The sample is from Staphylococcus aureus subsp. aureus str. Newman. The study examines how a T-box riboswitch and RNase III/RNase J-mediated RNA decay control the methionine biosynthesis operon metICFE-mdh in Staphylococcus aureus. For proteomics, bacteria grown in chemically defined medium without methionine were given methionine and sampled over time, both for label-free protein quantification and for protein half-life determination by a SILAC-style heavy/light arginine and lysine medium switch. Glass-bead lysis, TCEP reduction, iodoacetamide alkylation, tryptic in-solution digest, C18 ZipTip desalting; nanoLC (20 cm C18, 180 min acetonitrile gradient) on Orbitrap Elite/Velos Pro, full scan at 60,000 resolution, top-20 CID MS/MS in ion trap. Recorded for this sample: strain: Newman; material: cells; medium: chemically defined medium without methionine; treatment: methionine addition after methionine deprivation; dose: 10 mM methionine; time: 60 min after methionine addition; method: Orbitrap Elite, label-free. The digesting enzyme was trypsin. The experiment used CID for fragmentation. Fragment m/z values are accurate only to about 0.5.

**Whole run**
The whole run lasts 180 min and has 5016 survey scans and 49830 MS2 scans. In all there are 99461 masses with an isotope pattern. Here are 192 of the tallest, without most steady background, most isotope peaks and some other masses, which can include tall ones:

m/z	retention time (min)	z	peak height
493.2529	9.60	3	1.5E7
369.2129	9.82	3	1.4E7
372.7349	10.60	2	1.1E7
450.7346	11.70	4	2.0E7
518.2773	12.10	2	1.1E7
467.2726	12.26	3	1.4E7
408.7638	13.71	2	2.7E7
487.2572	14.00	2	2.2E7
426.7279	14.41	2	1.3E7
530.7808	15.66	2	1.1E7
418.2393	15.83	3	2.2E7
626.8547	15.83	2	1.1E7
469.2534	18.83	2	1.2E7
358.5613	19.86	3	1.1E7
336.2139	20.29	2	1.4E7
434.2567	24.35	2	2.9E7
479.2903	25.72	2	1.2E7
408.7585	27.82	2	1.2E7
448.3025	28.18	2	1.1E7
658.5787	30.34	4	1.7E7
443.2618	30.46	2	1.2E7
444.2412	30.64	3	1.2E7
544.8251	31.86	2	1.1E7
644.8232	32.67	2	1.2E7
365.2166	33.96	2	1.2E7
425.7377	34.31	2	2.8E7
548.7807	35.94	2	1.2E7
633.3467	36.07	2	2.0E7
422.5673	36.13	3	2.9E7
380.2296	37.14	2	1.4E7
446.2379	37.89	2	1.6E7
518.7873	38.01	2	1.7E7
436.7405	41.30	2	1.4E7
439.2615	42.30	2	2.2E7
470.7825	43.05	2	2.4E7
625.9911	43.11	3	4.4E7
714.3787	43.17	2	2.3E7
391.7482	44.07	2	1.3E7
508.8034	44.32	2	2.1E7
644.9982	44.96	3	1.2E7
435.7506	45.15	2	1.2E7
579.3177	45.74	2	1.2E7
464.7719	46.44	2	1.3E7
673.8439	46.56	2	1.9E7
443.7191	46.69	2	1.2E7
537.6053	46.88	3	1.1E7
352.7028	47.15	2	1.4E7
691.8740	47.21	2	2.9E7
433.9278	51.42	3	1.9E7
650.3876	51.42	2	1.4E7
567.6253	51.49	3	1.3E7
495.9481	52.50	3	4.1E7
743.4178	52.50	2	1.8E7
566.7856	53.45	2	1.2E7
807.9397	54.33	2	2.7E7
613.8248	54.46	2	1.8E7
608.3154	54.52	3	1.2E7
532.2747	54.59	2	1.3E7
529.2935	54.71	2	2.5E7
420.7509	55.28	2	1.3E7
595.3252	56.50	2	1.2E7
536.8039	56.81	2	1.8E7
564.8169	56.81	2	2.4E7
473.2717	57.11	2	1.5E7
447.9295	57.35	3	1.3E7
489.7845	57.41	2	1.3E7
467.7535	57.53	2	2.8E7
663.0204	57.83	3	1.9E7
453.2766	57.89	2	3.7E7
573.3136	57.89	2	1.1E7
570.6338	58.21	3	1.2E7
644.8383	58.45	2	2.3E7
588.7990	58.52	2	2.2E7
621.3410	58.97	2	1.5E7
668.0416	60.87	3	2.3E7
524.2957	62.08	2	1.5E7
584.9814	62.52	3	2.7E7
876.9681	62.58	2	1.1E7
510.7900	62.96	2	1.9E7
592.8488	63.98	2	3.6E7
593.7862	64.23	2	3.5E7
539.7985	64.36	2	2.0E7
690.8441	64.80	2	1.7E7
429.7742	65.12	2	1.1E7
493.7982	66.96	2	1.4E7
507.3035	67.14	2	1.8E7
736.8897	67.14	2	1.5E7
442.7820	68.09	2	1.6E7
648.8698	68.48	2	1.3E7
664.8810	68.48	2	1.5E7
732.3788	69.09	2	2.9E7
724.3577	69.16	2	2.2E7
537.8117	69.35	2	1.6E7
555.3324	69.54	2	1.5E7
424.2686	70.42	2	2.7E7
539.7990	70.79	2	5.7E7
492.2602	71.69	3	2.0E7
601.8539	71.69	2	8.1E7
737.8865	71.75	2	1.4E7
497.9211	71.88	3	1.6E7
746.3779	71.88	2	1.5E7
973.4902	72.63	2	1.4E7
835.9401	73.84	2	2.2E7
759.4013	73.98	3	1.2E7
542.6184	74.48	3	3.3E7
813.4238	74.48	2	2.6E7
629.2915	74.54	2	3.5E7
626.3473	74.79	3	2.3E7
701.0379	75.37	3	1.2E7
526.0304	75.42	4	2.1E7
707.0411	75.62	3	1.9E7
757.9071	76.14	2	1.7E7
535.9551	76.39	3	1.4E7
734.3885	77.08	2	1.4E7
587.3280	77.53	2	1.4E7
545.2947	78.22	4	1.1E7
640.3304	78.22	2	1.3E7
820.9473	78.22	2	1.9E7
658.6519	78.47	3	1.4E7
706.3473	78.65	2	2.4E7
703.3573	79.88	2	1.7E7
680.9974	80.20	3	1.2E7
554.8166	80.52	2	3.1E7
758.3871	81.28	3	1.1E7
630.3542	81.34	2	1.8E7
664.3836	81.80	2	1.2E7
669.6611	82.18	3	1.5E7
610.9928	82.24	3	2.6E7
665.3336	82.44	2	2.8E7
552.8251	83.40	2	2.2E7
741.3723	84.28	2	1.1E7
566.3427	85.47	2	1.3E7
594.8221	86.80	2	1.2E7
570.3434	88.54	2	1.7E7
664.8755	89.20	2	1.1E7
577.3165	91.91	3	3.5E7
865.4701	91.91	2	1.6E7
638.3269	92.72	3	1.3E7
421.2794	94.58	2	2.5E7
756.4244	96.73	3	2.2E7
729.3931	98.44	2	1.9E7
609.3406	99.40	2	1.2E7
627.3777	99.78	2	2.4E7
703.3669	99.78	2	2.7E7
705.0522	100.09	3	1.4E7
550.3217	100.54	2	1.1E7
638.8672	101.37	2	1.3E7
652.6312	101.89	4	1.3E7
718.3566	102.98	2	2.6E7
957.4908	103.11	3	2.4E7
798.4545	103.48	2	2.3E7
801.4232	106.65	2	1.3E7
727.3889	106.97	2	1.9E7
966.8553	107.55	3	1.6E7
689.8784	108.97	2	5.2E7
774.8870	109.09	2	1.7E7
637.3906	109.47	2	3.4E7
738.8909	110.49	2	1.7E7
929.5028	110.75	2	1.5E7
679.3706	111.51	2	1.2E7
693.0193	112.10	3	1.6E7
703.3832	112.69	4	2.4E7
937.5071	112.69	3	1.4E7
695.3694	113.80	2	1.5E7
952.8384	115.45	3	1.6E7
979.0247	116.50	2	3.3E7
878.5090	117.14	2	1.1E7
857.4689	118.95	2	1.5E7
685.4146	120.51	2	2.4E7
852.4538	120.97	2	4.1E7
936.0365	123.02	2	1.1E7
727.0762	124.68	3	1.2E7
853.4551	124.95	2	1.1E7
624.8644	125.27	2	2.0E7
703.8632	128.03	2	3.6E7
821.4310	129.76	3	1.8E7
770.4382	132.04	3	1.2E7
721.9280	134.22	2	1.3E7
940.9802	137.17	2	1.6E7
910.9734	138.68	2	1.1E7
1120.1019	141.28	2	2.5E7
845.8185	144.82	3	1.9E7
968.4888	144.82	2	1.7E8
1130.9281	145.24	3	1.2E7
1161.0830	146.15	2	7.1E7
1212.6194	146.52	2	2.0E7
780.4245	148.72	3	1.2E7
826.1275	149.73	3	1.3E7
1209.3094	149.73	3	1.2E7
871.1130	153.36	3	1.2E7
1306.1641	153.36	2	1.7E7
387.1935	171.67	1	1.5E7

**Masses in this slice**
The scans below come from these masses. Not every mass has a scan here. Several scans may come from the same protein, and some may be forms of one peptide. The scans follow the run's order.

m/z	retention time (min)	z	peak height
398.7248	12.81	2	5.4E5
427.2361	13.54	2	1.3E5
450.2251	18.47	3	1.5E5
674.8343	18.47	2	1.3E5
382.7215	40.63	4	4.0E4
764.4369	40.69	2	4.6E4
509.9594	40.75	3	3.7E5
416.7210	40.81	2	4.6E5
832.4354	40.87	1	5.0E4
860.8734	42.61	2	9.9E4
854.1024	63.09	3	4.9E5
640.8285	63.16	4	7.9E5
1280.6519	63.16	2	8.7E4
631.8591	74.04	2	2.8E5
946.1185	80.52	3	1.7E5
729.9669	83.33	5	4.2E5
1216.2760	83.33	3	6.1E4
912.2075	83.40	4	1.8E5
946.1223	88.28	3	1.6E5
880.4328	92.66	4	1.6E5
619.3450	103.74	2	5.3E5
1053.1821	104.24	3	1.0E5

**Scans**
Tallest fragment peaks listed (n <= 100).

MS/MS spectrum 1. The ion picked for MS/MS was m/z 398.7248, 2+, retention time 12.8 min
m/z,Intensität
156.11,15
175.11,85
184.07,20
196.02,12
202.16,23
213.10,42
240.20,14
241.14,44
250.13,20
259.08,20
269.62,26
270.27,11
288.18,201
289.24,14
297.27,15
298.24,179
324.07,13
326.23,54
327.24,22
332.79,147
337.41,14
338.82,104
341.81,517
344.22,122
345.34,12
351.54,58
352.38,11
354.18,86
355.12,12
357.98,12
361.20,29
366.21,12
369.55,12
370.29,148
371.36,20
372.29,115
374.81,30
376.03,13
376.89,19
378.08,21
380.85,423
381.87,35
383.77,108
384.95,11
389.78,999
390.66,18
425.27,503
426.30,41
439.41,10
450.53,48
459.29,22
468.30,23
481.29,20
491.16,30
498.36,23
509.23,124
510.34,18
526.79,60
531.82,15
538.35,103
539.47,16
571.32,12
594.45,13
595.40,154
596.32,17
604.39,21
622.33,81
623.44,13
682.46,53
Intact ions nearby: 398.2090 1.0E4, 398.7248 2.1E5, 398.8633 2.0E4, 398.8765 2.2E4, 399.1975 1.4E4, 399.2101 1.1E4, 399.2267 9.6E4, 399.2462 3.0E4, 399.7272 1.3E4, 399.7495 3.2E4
Peak annotations: y1 +R 175.11 | y2 +L 288.18 | y3 +H 425.27 | y4 +L 538.35 | y5 +G 595.40 | y5²⁺ 298.24 | y6 +S 682.46 | y6²⁺ 341.81 | y7²⁺ +G 370.29 | b3 +GGS 202.16 | b4 +G 259.08 | b5 +L 372.29 | b6 +H 509.23 | b7 +L 622.33 | y6-H2O²⁺ 332.79 | b4-H2O 241.14 | b5-H2O 354.18 | b6-H2O 491.16 | b7-H2O 604.39 | a5 344.22 | a6 481.29 | precursor-H2O²⁺ 389.78 | b5-H2O M+1 355.12 | y3 M+1 426.30 | b6 M+1 510.34 | y4 M+1 539.47 | y5 M+1 596.32 | b7 M+1 623.44
Proposed sequence: GGSGLHLR
Confidence: very strong, 99%
Other contenders: none
Protein: Phosphoribosylformylglycinamidine synthase subunit PurL (purL, A6QFS7)

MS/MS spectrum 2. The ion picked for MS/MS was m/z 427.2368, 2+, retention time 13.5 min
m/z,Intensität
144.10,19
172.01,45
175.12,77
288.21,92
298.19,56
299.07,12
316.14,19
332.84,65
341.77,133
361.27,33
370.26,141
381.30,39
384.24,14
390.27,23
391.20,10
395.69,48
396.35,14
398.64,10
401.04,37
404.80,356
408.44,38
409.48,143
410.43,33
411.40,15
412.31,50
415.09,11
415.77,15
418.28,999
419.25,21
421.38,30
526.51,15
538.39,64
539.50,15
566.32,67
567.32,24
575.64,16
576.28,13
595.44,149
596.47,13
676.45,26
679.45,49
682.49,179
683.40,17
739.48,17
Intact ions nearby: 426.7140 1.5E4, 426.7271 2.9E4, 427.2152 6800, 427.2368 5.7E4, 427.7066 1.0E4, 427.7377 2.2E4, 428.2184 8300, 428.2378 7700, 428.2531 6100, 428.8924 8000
Against scan 1, this peptide measures about 57.02 Da heavier. Shared peaks include scan 1's y1, y2, y4, y5, y6, y6²⁺ and y7²⁺. Moved by the same mass: scan 1's b4 to 316.14, b6 to 566.32, b7 to 679.45.
Peak annotations: y1 +R 175.12 | y2 +L 288.21 | y4 +LH 538.39 | y5 +G 595.44 | y6 +S 682.49 | y6²⁺ 341.77 | y7²⁺ +G 370.26 | b2 +[+57.0215]-GG 172.01 | b4 +SG 316.14 | b6 +LH 566.32 | b7 +L 679.45 | y7-H2O²⁺ 361.27 | precursor-H2O²⁺ 418.28 | y4 M+1 539.50 | b6 M+1 567.32 | y5 M+1 596.47 | y6 M+1 683.40
Proposed sequence: [+57.0215]-GGSGLHLR
Confidence: strong, 85%
Other contenders: none
Protein: Phosphoribosylformylglycinamidine synthase subunit PurL (purL, A6QFS7)

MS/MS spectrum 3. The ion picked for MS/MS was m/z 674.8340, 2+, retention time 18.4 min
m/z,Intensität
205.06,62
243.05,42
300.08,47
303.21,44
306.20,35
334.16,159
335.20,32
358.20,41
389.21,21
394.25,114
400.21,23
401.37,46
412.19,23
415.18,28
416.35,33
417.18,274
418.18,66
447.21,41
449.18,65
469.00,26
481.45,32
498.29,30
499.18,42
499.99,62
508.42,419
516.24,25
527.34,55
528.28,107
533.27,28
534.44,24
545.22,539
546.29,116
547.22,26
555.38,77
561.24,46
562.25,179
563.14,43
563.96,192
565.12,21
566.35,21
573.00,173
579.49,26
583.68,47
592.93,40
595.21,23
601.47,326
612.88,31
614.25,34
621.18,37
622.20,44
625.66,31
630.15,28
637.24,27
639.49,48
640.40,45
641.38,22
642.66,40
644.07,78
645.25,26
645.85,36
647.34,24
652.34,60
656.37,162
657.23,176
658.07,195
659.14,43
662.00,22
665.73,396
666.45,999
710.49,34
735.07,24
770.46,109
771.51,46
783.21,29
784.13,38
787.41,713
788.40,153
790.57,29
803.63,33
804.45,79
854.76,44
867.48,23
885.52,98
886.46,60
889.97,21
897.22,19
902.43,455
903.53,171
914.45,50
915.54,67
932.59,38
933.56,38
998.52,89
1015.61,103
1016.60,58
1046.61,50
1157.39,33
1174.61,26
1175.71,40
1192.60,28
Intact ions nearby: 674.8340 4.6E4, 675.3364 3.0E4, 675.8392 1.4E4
Peak annotations: y2 +QR 303.21 | y3 +N 417.18 | y4 +Q 545.22 | y6 +NK 787.41 | y6²⁺ 394.25 | y7 +D 902.43 | y8 +L 1015.61 | y8²⁺ 508.42 | y9²⁺ +E 573.00 | y10²⁺ +G 601.47 | b2 +FG 205.06 | b3 +E 334.16 | b4 +L 447.21 | b5 +D 562.25 | b7 +NK 804.45 | b8 +Q 932.59 | b9 +N 1046.61 | b10 +Q 1174.61 | y3-NH3 400.21 | y4-NH3 528.28 | y5-NH3 656.37 | y6-NH3 770.46 | y8-NH3 998.52 | y9-H2O²⁺ 563.96 | b8-H2O 914.45 | a3 306.20 | precursor-H2O²⁺ 665.73 | y3 M+1 418.18 | y4 M+1 546.29 | b5 M+1 563.14 | y6-NH3 M+1 771.51 | y6 M+1 788.40 | y7 M+1 903.53 | y8 M+1 1016.60
Proposed sequence: FGELDNKQNQR
Confidence: very strong, 99%
Other contenders: none
Protein: Phosphoribosylformylglycinamidine synthase subunit PurL (purL, A6QFS7)

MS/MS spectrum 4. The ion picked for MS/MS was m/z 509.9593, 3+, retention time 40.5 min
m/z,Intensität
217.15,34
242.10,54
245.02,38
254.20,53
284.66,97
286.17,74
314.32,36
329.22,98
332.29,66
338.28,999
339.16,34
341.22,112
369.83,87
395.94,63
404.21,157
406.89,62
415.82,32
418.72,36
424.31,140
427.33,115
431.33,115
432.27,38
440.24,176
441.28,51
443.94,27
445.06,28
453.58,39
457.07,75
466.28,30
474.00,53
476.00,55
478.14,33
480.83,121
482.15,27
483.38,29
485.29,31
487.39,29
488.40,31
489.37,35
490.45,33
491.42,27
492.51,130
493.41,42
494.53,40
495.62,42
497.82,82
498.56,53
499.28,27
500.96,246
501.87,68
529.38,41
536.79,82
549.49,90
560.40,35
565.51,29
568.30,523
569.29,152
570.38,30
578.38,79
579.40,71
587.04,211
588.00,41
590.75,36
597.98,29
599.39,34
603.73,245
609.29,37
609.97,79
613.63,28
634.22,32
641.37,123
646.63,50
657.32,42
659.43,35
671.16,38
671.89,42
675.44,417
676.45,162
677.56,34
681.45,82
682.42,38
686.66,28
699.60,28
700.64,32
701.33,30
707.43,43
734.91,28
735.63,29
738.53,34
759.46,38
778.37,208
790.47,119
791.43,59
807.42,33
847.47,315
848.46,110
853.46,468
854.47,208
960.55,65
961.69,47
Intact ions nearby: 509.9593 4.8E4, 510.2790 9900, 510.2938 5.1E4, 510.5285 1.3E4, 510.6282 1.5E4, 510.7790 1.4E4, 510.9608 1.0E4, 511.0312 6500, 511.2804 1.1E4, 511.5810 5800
Peak annotations: y3 +GKK 332.29 | y4 +V 431.33 | y5 +F 578.38 | y6 +P 675.44 | y6²⁺ 338.28 | y7 +D 790.47 | y8 +G 847.47 | y8²⁺ 424.31 | y9 +I 960.55 | y9²⁺ 480.83 | b2 +RP 254.20 | b3 +S 341.22 | b4 +V 440.24 | b5 +Q 568.30 | b5²⁺ 284.66 | b6 +I 681.45 | b7 +G 738.53 | b7²⁺ 369.83 | b8 +D 853.46 | b8²⁺ 427.33 | b10²⁺ +PF 549.49 | y4 M+1 432.27 | b4 M+1 441.28 | b5 M+1 569.29 | y6 M+1 676.45 | y7 M+1 791.43 | y8 M+1 848.46 | b8 M+1 854.47 | y9 M+1 961.69
Proposed sequence: RPSVQIGDPFVGKK
Confidence: very strong, 99%
Other contenders: none
Protein: Phosphoribosylformylglycinamidine synthase subunit PurL (purL, A6QFS7)

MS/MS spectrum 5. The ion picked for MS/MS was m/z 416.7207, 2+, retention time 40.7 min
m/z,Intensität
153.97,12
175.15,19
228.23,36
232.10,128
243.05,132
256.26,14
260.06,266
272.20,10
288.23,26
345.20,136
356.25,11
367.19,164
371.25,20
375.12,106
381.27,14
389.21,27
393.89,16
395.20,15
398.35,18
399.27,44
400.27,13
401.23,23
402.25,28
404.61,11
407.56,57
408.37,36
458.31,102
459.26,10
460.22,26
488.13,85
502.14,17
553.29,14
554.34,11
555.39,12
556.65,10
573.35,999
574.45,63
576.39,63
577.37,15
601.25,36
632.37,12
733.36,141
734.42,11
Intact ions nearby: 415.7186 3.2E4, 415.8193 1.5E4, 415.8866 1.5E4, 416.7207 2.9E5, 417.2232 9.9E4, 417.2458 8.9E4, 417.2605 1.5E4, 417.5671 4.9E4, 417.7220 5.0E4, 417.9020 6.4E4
Peak annotations: y3 +LGR 345.20 | y4 +I 458.31 | y5 +D 573.35 | y6 +C[+57.0215] 733.36 | y6²⁺ 367.19 | b2 +VC[+57.0215] 260.06 | b3 +D 375.12 | b4 +I 488.13 | b5 +L 601.25 | b2-NH3 243.05 | a4 460.22 | y2 or a2 232.10 | y4 M+1 459.26 | y5 M+1 574.45 | y6 M+1 734.42
Proposed sequence: VC[+57.0215]DILGR
Confidence: very strong, 99%
Other contenders: none
Protein: Phosphoribosylformylglycinamidine synthase subunit PurL (purL, A6QFS7)

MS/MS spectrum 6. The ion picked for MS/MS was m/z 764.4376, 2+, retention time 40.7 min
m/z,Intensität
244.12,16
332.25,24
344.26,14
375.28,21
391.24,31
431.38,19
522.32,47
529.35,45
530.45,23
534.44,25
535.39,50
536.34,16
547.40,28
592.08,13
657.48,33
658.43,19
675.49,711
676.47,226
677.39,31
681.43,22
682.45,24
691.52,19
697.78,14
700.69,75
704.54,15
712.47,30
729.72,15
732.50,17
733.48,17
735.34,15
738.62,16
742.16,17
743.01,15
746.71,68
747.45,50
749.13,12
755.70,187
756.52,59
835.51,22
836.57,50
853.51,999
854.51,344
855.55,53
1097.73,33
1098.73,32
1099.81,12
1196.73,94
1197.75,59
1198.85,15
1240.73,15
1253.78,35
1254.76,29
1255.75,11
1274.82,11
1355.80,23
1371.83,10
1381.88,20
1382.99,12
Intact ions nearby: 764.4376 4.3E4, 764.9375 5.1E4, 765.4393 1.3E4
The same neutral mass as scan 4, in a different charge state and at about the same time. Shared peaks include scan 4's b6, b8, y3, y4 and y6.
Peak annotations: y3 +GKK 332.25 | y4 +V 431.38 | y6 +PF 675.49 | b6 681.43 | b8 +GD 853.51 | b10 +PF 1097.73 | b11 +V 1196.73 | b12 +G 1253.78 | b13 +K 1381.88 | y6-H2O 657.48 | b8-H2O 835.51 | b8-NH3 836.57 | precursor-H2O²⁺ 755.70 | y6 M+1 676.47 | b8 M+1 854.51 | b11 M+1 1197.75 | b12 M+1 1254.76 | b13 M+1 1382.99
Proposed sequence: RPSVQIGDPFVGKK
Confidence: very strong, 99%
Other contenders: none
Protein: Phosphoribosylformylglycinamidine synthase subunit PurL (purL, A6QFS7)

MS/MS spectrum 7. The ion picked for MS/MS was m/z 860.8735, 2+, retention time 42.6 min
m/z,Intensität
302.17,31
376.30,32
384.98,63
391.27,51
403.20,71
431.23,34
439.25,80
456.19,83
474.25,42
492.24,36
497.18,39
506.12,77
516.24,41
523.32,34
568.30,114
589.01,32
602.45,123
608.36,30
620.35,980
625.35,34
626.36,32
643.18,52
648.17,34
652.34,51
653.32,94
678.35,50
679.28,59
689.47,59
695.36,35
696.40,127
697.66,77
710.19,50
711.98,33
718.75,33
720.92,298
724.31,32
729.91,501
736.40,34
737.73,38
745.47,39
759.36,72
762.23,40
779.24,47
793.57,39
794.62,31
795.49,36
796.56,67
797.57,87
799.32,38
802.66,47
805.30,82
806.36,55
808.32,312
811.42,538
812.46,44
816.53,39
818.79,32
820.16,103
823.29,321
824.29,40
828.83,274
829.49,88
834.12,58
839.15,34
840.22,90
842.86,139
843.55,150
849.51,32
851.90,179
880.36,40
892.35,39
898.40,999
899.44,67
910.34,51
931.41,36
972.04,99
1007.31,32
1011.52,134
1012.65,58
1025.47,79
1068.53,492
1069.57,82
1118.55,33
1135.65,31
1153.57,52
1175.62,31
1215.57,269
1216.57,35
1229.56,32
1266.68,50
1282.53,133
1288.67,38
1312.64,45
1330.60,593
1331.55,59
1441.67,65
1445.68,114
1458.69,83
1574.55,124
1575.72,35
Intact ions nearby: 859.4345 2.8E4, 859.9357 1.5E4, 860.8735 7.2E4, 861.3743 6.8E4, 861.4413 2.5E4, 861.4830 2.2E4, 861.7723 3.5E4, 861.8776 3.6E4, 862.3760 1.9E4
Peak annotations: y3 +YEK 439.25 | y4 +E 568.30 | y5 +Q 696.40 | y6 +D 811.42 | y7 +S 898.40 | y8 +L 1011.52 | y9 +G 1068.53 | y10 +M[+15.9949] 1215.57 | y10²⁺ 608.36 | y11 +D 1330.60 | y12 +Q 1458.69 | y12²⁺ 729.91 | b3 +VYQ 391.27 | b5 +DM[+15.9949] 653.32 | b7 +GL 823.29 | b8 +S 910.34 | b9 +D 1025.47 | b10 +Q 1153.57 | b11 +E 1282.53 | b12 +Y 1445.68 | b13 +E 1574.55 | y5-H2O 678.35 | y7-H2O 880.36 | y11-H2O 1312.64 | y12-NH3 1441.67 | y12-H2O²⁺ 720.92 | b7-H2O 805.30 | b8-H2O 892.35 | a5 625.35 | precursor-H2O²⁺ 851.90 | y6 M+1 812.46 | b7 M+1 824.29 | y7 M+1 899.44 | y8 M+1 1012.65 | y9 M+1 1069.57 | y10 M+1 1216.57 | y11 M+1 1331.55 | b13 M+1 1575.72
Proposed sequence: VYQDM[+15.9949]GLSDQEYEK
Confidence: very strong, 99%
Other contenders: none
Protein: Phosphoribosylformylglycinamidine synthase subunit PurL (purL, A6QFS7)

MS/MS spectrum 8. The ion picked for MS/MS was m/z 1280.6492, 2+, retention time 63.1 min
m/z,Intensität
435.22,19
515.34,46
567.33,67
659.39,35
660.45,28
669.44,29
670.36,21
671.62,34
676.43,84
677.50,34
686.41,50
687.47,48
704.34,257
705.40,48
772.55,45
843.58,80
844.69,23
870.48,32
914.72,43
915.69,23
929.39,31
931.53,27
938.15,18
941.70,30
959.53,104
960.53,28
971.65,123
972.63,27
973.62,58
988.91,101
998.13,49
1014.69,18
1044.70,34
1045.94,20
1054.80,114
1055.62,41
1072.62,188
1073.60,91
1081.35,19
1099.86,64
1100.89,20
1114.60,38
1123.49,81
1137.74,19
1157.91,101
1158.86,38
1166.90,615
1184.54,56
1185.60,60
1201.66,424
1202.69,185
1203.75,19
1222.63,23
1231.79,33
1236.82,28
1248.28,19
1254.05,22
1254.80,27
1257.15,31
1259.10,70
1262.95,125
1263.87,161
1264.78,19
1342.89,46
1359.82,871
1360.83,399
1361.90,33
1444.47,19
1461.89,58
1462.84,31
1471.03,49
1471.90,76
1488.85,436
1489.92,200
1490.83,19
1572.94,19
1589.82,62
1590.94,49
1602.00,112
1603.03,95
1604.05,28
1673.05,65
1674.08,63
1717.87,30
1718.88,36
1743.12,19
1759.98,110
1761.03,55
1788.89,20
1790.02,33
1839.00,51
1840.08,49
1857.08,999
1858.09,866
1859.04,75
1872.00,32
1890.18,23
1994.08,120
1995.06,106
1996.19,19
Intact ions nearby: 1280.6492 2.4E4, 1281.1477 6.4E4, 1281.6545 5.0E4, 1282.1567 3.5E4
Peak annotations: y5 515.34 | y8 +TGV 772.55 | y9 +A 843.58 | y10 +A 914.72 | y11 +G 971.65 | y13 +YQ 1262.95 | y14 +P 1359.82 | y15 +E 1488.85 | y16 +I 1602.00 | y17 +A 1673.05 | y18 +S 1759.98 | y19 +P 1857.08 | y20 +H 1994.08 | y21²⁺ +N 1054.80 | y22²⁺ +H 1123.49 | y23²⁺ +S 1166.90 | b5 567.33 | b6 +H 704.34 | b9 +PSA 959.53 | b10 +I 1072.62 | b11 +E 1201.66 | b13 +PY 1461.89 | b14 +Q 1589.82 | b16 +GA 1717.87 | b17 +A 1788.89 | y15-NH3 1471.90 | y19-H2O 1839.00 | y23-H2O²⁺ 1157.91 | b6-H2O 686.41 | b8-H2O 870.48 | b11-NH3 1184.54 | b18-H2O 1872.00 | a6 676.43 | a9 931.53 | a10 1044.70 | b6 M+1 705.40 | y9 M+1 844.69 | y10 M+1 915.69 | b9 M+1 960.53 | y11 M+1 972.63 | b10 M+1 1073.60 | b11 M+1 1202.69 | y14 M+1 1360.83 | b13 M+1 1462.84 | y15 M+1 1489.92 | b14 M+1 1590.94 | y16 M+1 1603.03 | y17 M+1 1674.08 | b16 M+1 1718.88 | y18 M+1 1761.03 | y19 M+1 1858.09 | y20 M+1 1995.06
Proposed sequence: VESHNHPSAIEPYQGAATGVGGIIR
Confidence: very strong, 99%
Other contenders: none
Protein: Phosphoribosylformylglycinamidine synthase subunit PurL (purL, A6QFS7)

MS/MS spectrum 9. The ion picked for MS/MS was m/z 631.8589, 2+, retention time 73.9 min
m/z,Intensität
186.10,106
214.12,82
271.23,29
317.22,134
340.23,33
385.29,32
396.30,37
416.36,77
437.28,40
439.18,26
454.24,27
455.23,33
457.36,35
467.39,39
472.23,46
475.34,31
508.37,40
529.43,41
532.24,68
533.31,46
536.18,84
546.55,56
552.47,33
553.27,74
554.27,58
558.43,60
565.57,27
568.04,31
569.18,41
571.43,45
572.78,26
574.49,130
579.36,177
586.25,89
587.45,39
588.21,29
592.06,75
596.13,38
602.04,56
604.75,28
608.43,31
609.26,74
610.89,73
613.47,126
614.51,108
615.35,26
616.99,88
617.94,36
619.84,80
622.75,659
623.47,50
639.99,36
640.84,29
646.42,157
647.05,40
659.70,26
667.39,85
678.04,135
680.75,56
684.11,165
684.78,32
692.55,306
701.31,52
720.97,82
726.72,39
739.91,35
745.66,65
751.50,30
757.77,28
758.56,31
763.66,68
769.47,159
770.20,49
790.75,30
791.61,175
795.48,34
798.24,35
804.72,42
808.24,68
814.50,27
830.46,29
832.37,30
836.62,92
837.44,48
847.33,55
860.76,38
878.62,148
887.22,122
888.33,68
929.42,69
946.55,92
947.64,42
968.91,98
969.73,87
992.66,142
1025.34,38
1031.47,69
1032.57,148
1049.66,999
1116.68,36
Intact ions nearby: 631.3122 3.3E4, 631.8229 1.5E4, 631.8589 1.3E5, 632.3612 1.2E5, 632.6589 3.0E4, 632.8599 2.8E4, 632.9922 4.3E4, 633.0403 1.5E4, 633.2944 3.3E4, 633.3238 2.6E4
Peak annotations: y3 +GLK 317.22 | y4 +V 416.36 | y5 +Y 579.36 | y6 +I 692.55 | y7 +V 791.61 | y8 +S 878.62 | y9 +N 992.66 | y10 +G 1049.66 | b2 +[+57.0215]-GV 214.12 | b3 +G 271.23 | b4 +N 385.29 | b5 +S 472.23 | b6 +V 571.43 | b9 +IYV 946.55 | b11 +GL 1116.68 | y10-NH3 1032.57 | b5-H2O 454.24 | b5-NH3 455.23 | b6-H2O 553.27 | b7-NH3 667.39 | b8-NH3 830.46 | a2 186.10 | precursor-H2O²⁺ 622.75 | b9 M+1 947.64
Proposed sequence: [+57.0215]-GVGNSVIYVGLK
Confidence: moderate, 80%
Other contenders: none
Protein: Phosphoribosylformylglycinamidine synthase subunit PurL (purL, A6QFS7), if the peptide is right

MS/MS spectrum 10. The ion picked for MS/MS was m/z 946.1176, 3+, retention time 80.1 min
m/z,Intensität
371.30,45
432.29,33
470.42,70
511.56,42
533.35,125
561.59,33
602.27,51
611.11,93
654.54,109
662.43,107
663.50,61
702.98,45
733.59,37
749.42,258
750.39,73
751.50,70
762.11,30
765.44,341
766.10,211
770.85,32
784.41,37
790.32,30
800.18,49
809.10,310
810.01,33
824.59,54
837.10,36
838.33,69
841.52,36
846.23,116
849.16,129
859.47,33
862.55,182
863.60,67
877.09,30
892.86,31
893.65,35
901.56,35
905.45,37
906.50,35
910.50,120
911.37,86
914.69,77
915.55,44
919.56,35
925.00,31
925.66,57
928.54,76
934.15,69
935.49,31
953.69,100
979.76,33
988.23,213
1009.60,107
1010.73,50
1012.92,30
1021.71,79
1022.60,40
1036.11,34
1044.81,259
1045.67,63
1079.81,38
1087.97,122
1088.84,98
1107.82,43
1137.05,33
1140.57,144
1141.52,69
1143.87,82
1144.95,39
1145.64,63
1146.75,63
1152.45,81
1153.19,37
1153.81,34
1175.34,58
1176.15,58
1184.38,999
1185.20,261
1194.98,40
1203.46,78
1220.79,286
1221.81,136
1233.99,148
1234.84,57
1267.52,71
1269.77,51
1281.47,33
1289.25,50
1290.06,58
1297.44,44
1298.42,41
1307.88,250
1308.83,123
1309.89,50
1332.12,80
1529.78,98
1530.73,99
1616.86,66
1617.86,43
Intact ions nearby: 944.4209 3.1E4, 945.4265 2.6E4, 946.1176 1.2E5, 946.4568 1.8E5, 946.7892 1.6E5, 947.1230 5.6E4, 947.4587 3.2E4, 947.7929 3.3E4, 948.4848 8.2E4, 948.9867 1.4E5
Peak annotations: y3 +QER 432.29 | y4 +T 533.35 | y5 +E 662.43 | y6 +S 749.42 | y7 +L 862.55 | y8 +M[+15.9949] 1009.60 | y9 +M 1140.57 | y10 +E 1269.77 | y12 +PY 1529.78 | y12²⁺ 765.44 | y13 +S 1616.86 | y13²⁺ 809.10 | y20²⁺ 1184.38 | y21²⁺ +V 1233.99 | b3 +LEQ 371.30 | b4 +V 470.42 | b7 +PTR 824.59 | b8 +E 953.69 | b10 +PG 1107.82 | b11 +I 1220.79 | b11²⁺ 611.11 | b12 +S 1307.88 | b12²⁺ 654.54 | b13²⁺ +P 702.98 | b15²⁺ +YE 849.16 | b16²⁺ +M 914.69 | b17²⁺ +M[+15.9949] 988.23 | b18²⁺ +L 1044.81 | b19²⁺ +S 1087.97 | b20²⁺ +E 1152.45 | b20-H2O²⁺ 1143.87 | y5 M+1 663.50 | y6 M+1 750.39 | y7 M+1 863.60 | y8 M+1 1010.73 | y9 M+1 1141.52 | b11 M+1 1221.81 | b12 M+1 1308.83 | y12 M+1 1530.73 | y13 M+1 1617.86
Proposed sequence: LEQVPTREPGISPYEMM[+15.9949]LSETQER
Confidence: strong, 95%
Other contenders: none
Protein: Phosphoribosylformylglycinamidine synthase subunit PurL (purL, A6QFS7)

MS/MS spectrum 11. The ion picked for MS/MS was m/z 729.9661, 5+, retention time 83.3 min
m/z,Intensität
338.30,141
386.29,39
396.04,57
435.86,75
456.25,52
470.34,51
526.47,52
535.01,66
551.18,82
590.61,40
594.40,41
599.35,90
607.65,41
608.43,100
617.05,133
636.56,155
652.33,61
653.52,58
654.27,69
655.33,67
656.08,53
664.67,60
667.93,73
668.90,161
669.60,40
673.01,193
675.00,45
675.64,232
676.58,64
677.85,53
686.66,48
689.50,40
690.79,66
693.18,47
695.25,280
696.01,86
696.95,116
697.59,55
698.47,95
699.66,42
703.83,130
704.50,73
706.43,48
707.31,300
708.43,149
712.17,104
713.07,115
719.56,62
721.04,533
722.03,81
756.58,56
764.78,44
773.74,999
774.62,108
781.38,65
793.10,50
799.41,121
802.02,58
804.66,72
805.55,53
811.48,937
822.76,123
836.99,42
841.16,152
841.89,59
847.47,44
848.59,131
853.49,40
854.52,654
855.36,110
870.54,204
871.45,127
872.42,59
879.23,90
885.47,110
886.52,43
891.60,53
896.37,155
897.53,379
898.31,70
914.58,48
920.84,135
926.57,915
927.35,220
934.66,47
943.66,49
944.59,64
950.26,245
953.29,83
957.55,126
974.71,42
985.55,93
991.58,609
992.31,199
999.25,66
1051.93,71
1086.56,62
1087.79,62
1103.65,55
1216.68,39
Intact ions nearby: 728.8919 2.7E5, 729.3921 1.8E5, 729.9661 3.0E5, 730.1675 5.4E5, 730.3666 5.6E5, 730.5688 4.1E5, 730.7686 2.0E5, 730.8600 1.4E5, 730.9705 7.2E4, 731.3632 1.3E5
Compared with scan 4, the neutral mass is about 2117.94 Da heavier. Recurring here: that scan's y6, y6²⁺ and y8.
Peak annotations: y6 675.64 | y6²⁺ 338.30 | y8 +GD 847.47 | y19³⁺ 696.95 | y21³⁺ +TE 773.74 | y22³⁺ +L 811.48 | y23³⁺ +E 854.52 | y24³⁺ +E 897.53 | y25³⁺ +S 926.57 | b6 551.18 | b7 +T 652.33 | b8 +F 799.41 | b9 +A 870.54 | b10 +S 957.55 | b11 +E 1086.56 | b12²⁺ +E 608.43 | b20³⁺ 707.31 | b25³⁺ 896.37 | b28³⁺ +IGD 991.58 | b8-H2O 781.38 | y6 M+1 676.58 | b9 M+1 871.45
Proposed sequence: DGIHGATFASEELTEESESKRPSVQIGDPFVGKK
Confidence: very strong, 99%
Other contenders: none
Protein: Phosphoribosylformylglycinamidine synthase subunit PurL (purL, A6QFS7)

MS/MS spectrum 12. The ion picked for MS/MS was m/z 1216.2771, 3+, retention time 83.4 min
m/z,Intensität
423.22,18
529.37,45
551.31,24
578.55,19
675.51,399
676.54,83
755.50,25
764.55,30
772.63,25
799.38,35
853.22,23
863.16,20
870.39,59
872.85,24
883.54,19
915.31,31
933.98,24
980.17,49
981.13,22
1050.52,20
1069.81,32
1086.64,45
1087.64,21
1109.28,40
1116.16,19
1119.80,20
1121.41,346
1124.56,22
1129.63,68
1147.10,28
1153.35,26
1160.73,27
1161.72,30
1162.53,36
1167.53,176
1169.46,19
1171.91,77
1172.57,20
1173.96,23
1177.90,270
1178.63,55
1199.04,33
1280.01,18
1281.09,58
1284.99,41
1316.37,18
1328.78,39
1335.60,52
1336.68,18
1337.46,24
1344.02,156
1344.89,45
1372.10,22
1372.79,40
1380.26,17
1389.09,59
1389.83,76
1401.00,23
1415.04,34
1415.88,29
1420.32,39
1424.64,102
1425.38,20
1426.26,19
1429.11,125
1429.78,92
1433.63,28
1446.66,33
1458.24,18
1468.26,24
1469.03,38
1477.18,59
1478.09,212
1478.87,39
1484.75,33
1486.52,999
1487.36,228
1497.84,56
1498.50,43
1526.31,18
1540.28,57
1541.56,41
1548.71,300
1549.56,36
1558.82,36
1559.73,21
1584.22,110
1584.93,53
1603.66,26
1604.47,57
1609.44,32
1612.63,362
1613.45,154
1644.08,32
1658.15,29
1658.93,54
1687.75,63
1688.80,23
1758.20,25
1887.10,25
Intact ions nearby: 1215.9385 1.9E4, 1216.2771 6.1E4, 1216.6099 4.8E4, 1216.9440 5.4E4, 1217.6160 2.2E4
Against scan 11, this peptide measures about 1.02 Da heavier. Shared peaks include scan 11's b6, b8, b9, b11 and y6.
Peak annotations: y6 675.51 | y13 1372.79 | y26²⁺ 1424.64 | y27²⁺ +F 1498.50 | y28²⁺ +T 1548.71 | y29²⁺ +A 1584.22 | y30²⁺ +G 1612.63 | y31³⁺ +H 1121.41 | b4 423.22 | b6 +GA 551.31 | b8 +TF 799.38 | b9 +A 870.39 | b11 +SE 1086.64 | b13 +EL 1328.78 | b14 +T 1429.78 | b15 +E 1558.82 | b16 +E 1687.75 | b25²⁺ 1344.02 | b27²⁺ +IG 1429.11 | b28²⁺ +D 1486.52 | b33³⁺ 1167.53 | b22-H2O²⁺ or y33³⁺ 1177.90 | b28-H2O²⁺ or b28-NH3²⁺ 1478.09 | y6 M+1 676.54 | b11 M+1 1087.64 | b15 M+1 1559.73 | b16 M+1 1688.80
Proposed sequence: DGIHGATFASEELTEESESKRPSVQ[+0.9840]IGDPFVGKK
Confidence: moderate, 70%
Other contenders: DGIHGATFASEELTEESESKRPSVQIGDPFVGKK at M+1 - very weak, 20%
Protein: Phosphoribosylformylglycinamidine synthase subunit PurL (purL, A6QFS7)

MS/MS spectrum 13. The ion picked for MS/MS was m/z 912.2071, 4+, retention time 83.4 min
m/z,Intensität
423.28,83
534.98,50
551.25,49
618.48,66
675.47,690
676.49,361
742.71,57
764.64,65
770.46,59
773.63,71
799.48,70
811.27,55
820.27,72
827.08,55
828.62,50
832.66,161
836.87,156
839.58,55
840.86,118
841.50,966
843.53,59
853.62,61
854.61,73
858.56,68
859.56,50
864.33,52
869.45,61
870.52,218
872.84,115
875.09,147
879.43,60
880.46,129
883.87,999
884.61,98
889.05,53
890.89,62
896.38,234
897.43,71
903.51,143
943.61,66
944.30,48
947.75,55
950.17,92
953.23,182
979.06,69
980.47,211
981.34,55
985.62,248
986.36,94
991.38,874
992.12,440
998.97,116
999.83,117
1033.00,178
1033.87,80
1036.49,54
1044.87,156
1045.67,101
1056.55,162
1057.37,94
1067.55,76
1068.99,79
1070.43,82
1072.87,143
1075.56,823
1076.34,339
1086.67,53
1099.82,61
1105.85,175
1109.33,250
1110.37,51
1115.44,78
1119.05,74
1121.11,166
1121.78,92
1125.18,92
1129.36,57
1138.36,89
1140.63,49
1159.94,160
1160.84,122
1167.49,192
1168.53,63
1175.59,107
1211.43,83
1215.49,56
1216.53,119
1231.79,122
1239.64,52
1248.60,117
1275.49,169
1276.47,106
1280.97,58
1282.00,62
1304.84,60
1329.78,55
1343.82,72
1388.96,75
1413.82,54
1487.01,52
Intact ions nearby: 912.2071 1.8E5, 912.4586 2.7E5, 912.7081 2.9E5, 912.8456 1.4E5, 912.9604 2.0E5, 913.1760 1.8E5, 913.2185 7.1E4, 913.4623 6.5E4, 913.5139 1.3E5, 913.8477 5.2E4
The same neutral mass as scan 11, at another charge and at about the same time. Shared peaks include scan 11's b6, b8, b9, b11, b25³⁺, b28³⁺ and y6.
Peak annotations: y6 675.47 | y18²⁺ 980.47 | y19²⁺ +E 1044.87 | y20²⁺ +E 1109.33 | y21²⁺ +T 1159.94 | y22²⁺ +L 1216.53 | y25²⁺ +SEE 1388.96 | y26³⁺ +A 950.17 | y27³⁺ +F 998.97 | y29³⁺ +AT 1056.55 | y30³⁺ +G 1075.56 | y31³⁺ +H 1121.11 | b4 423.28 | b6 +GA 551.25 | b8 +TF 799.48 | b9 +A 870.52 | b11 +SE 1086.67 | b12 +E 1215.49 | b21²⁺ 1138.36 | b25²⁺ 1343.82 | b25³⁺ 896.38 | b28³⁺ +IGD 991.38 | b31³⁺ +PFV 1105.85 | b33³⁺ +GK 1167.49 | y6 M+1 676.49
Proposed sequence: DGIHGATFASEELTEESESKRPSVQIGDPFVGKK
Confidence: very strong, 99%
Other contenders: none
Protein: Phosphoribosylformylglycinamidine synthase subunit PurL (purL, A6QFS7)

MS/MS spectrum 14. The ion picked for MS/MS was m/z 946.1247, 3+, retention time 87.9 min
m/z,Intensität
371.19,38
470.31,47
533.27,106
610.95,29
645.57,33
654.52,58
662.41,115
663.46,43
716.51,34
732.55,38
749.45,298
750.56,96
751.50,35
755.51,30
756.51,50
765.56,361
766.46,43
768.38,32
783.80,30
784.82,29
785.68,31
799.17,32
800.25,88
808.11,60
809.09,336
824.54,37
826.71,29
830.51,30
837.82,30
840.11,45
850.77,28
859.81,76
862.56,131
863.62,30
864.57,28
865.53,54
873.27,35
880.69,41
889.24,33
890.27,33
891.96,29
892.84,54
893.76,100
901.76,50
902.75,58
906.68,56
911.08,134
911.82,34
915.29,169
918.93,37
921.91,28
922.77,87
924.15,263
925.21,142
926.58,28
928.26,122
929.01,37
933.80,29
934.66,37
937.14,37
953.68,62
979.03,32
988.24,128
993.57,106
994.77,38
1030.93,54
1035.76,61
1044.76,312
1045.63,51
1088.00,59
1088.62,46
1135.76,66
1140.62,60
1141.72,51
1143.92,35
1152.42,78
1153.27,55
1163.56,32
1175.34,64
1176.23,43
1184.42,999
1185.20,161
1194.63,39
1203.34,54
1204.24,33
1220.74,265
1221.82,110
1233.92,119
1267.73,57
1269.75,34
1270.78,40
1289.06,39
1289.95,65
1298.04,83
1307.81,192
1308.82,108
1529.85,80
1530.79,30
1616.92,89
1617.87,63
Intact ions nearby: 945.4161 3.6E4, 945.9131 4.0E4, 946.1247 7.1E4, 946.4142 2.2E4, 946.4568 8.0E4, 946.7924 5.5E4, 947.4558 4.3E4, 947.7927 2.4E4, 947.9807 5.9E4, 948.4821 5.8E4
The same precursor as scan 10, but 8 min later. A modification may sit on another residue here, which would move the fragments between the two sites. Recurring here: scan 10's y9, y10, y12, y12²⁺, y13, y13²⁺, y20²⁺ and y21²⁺.
Peak annotations: y4 533.27 | y5 +E 662.41 | y6 +S 749.45 | y7 +L 862.56 | y8 +M 993.57 | y9 +M[+15.9949] 1140.62 | y10 +E 1269.75 | y12 +PY 1529.85 | y12²⁺ 765.56 | y13 +S 1616.92 | y13²⁺ 809.09 | y15²⁺ +GI 893.76 | y19²⁺ 1135.76 | y20²⁺ +P 1184.42 | y21²⁺ +V 1233.92 | y22²⁺ +Q 1298.04 | b3 +LEQ 371.19 | b4 +V 470.31 | b7 +PTR 824.54 | b8 +E 953.68 | b11 +PGI 1220.74 | b11²⁺ 610.95 | b12 +S 1307.81 | b12²⁺ 654.52 | b16²⁺ 922.77 | b17²⁺ +M 988.24 | b18²⁺ +L 1044.76 | b21²⁺ +SET 1203.34 | y5 M+1 663.46 | y6 M+1 750.56 | y7 M+1 863.62 | y9 M+1 1141.72 | b11 M+1 1221.82 | b12 M+1 1308.82 | y12 M+1 1530.79 | y13 M+1 1617.87
Proposed sequence: LEQVPTREPGISPYEM[+15.9949]MLSETQER
Confidence: strong, 95%
Other contenders: none
Protein: Phosphoribosylformylglycinamidine synthase subunit PurL (purL, A6QFS7)

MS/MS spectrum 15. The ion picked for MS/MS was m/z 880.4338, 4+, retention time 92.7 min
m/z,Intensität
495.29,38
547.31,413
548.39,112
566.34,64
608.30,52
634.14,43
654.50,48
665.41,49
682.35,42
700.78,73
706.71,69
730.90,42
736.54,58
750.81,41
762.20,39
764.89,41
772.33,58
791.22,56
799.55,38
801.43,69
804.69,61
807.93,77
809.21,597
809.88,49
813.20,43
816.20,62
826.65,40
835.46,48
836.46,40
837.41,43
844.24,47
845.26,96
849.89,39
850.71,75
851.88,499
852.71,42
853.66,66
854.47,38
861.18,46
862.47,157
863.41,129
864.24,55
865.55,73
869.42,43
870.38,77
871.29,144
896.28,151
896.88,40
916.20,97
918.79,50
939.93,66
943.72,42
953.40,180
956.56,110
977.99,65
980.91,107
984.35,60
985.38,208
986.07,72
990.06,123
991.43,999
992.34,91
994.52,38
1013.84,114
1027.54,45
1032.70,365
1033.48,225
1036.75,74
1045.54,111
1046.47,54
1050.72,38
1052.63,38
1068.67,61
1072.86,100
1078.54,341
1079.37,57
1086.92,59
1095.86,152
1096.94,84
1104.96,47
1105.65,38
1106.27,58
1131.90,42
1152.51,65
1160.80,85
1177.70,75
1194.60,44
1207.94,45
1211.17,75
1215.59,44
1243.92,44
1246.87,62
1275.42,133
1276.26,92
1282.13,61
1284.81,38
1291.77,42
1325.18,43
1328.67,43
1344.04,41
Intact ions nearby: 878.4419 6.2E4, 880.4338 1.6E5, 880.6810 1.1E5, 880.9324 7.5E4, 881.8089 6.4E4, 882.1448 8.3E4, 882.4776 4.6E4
Compared with scan 13, this peptide measures about 127.09 Da lighter. The peaks in common include that scan's b9, b12 and b28³⁺. Shifted by that mass, divided by the ion's charge: scan 13's y19²⁺ to 980.91 (y18²⁺ here), y20²⁺ to 1045.54 (y19²⁺ here), y27³⁺ to 956.56 (y26³⁺ here), y29³⁺ to 1013.84 (y28³⁺ here), y31³⁺ to 1078.54 (y30³⁺ here).
Peak annotations: y5 547.31 | y18²⁺ 980.91 | y19²⁺ +E 1045.54 | y20²⁺ +T 1095.86 | y26³⁺ 956.56 | y28³⁺ +AT 1013.84 | y30³⁺ +HG 1078.54 | b9 870.38 | b12 +SEE 1215.59 | b13 +L 1328.67 | b27³⁺ 953.40 | b28³⁺ +D 991.43 | y5 M+1 548.39
Proposed sequence: DGIHGATFASEELTEESESKRPSVQ[+0.9840]IGDPFVGK
Confidence: moderate, 65%
Other contenders: DGIHGATFASEELTEESESKRPSVQIGDPFVGK at M+1 - very weak, 20%
Protein: Phosphoribosylformylglycinamidine synthase subunit PurL (purL, A6QFS7)

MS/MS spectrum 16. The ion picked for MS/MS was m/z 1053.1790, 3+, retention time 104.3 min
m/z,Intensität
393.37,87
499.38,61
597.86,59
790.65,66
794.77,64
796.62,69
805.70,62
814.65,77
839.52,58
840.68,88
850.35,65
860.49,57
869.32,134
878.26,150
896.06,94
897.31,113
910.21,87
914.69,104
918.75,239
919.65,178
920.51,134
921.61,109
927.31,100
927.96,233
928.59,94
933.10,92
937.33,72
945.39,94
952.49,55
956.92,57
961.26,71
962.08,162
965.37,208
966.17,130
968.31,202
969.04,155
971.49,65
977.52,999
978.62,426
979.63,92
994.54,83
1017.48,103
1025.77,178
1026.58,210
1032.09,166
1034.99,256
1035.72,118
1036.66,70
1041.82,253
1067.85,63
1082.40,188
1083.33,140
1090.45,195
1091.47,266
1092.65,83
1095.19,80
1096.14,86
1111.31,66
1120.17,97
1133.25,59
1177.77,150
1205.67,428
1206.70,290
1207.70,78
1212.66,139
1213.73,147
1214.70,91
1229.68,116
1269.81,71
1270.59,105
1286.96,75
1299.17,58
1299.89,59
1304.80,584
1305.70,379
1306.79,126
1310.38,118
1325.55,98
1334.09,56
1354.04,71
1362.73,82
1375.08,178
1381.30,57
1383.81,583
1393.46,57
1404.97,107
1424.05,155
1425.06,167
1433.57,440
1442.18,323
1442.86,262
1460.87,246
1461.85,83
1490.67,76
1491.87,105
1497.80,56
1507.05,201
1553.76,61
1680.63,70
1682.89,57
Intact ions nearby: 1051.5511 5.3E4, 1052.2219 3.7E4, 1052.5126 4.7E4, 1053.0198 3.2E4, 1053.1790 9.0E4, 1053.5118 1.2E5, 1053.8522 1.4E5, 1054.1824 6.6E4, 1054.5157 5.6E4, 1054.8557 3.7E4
Peak annotations: y3 +VFK 393.37 | y9 977.52 | y10 +I 1090.45 | y11 +D 1205.67 | y12 +V 1304.80 | y14 +GV 1460.87 | y20²⁺ 965.37 | y22²⁺ +LM[+15.9949] 1095.19 | y25²⁺ +DHV 1270.59 | y26²⁺ +G 1299.17 | y28²⁺ +TS 1393.46 | y29²⁺ +P 1442.18 | b11 1229.68 | b18²⁺ 878.26 | b22²⁺ 1091.47 | y14-H2O 1442.86 | b9-NH3 952.49 | b21-H2O²⁺ 1025.77 | b10 or b22-H2O²⁺ 1082.40 | y9 M+1 978.62 | y11 M+1 1206.70 | y12 M+1 1305.70 | y14 M+1 1461.85
Proposed sequence: QFPTSGDHVLM[+15.9949]GPGEGAGVVDIGDNQAVVFK
Confidence: very strong, 98%
Other contenders: none
Protein: Phosphoribosylformylglycinamidine synthase subunit PurL (purL, A6QFS7)

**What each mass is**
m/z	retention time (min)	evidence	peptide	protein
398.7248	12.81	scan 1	GGSGLHLR	purL
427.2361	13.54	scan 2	[+57.0215]-GGSGLHLR	purL
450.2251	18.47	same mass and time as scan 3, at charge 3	FGELDNKQNQR	purL
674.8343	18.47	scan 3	FGELDNKQNQR	purL
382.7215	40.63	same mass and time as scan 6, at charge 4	RPSVQIGDPFVGKK	purL
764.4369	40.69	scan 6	RPSVQIGDPFVGKK	purL
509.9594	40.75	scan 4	RPSVQIGDPFVGKK	purL
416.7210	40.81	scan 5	VC[+57.0215]DILGR	purL
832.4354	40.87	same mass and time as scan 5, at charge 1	VC[+57.0215]DILGR	purL
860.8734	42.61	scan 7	VYQDM[+15.9949]GLSDQEYEK	purL
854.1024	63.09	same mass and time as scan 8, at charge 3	VESHNHPSAIEPYQGAATGVGGIIR	purL
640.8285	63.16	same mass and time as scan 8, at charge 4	VESHNHPSAIEPYQGAATGVGGIIR	purL
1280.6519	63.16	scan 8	VESHNHPSAIEPYQGAATGVGGIIR	purL
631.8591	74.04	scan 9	[+57.0215]-GVGNSVIYVGLK (uncertain)	purL, if the peptide is right
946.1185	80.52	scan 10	LEQVPTREPGISPYEMM[+15.9949]LSETQER	purL
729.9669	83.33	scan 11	DGIHGATFASEELTEESESKRPSVQIGDPFVGKK	purL
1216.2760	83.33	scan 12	DGIHGATFASEELTEESESKRPSVQ[+0.9840]IGDPFVGKK (uncertain)	purL
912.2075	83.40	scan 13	DGIHGATFASEELTEESESKRPSVQIGDPFVGKK	purL
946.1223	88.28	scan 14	LEQVPTREPGISPYEM[+15.9949]MLSETQER	purL
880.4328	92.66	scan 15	DGIHGATFASEELTEESESKRPSVQ[+0.9840]IGDPFVGK (modification uncertain)	purL
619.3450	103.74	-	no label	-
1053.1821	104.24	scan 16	QFPTSGDHVLM[+15.9949]GPGEGAGVVDIGDNQAVVFK	purL

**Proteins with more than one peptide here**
- Scans 1, 2, 3, 4, 5, 6, 7, 8, 10, 11, 12, 13, 14, 15 and 16: 10 peptides of Phosphoribosylformylglycinamidine synthase subunit PurL (purL, A6QFS7). These scans cover residues 17-37, 66-121, 139-149, 221-254 and 290-321 of its 729 residues. Scan 9 may belong here too.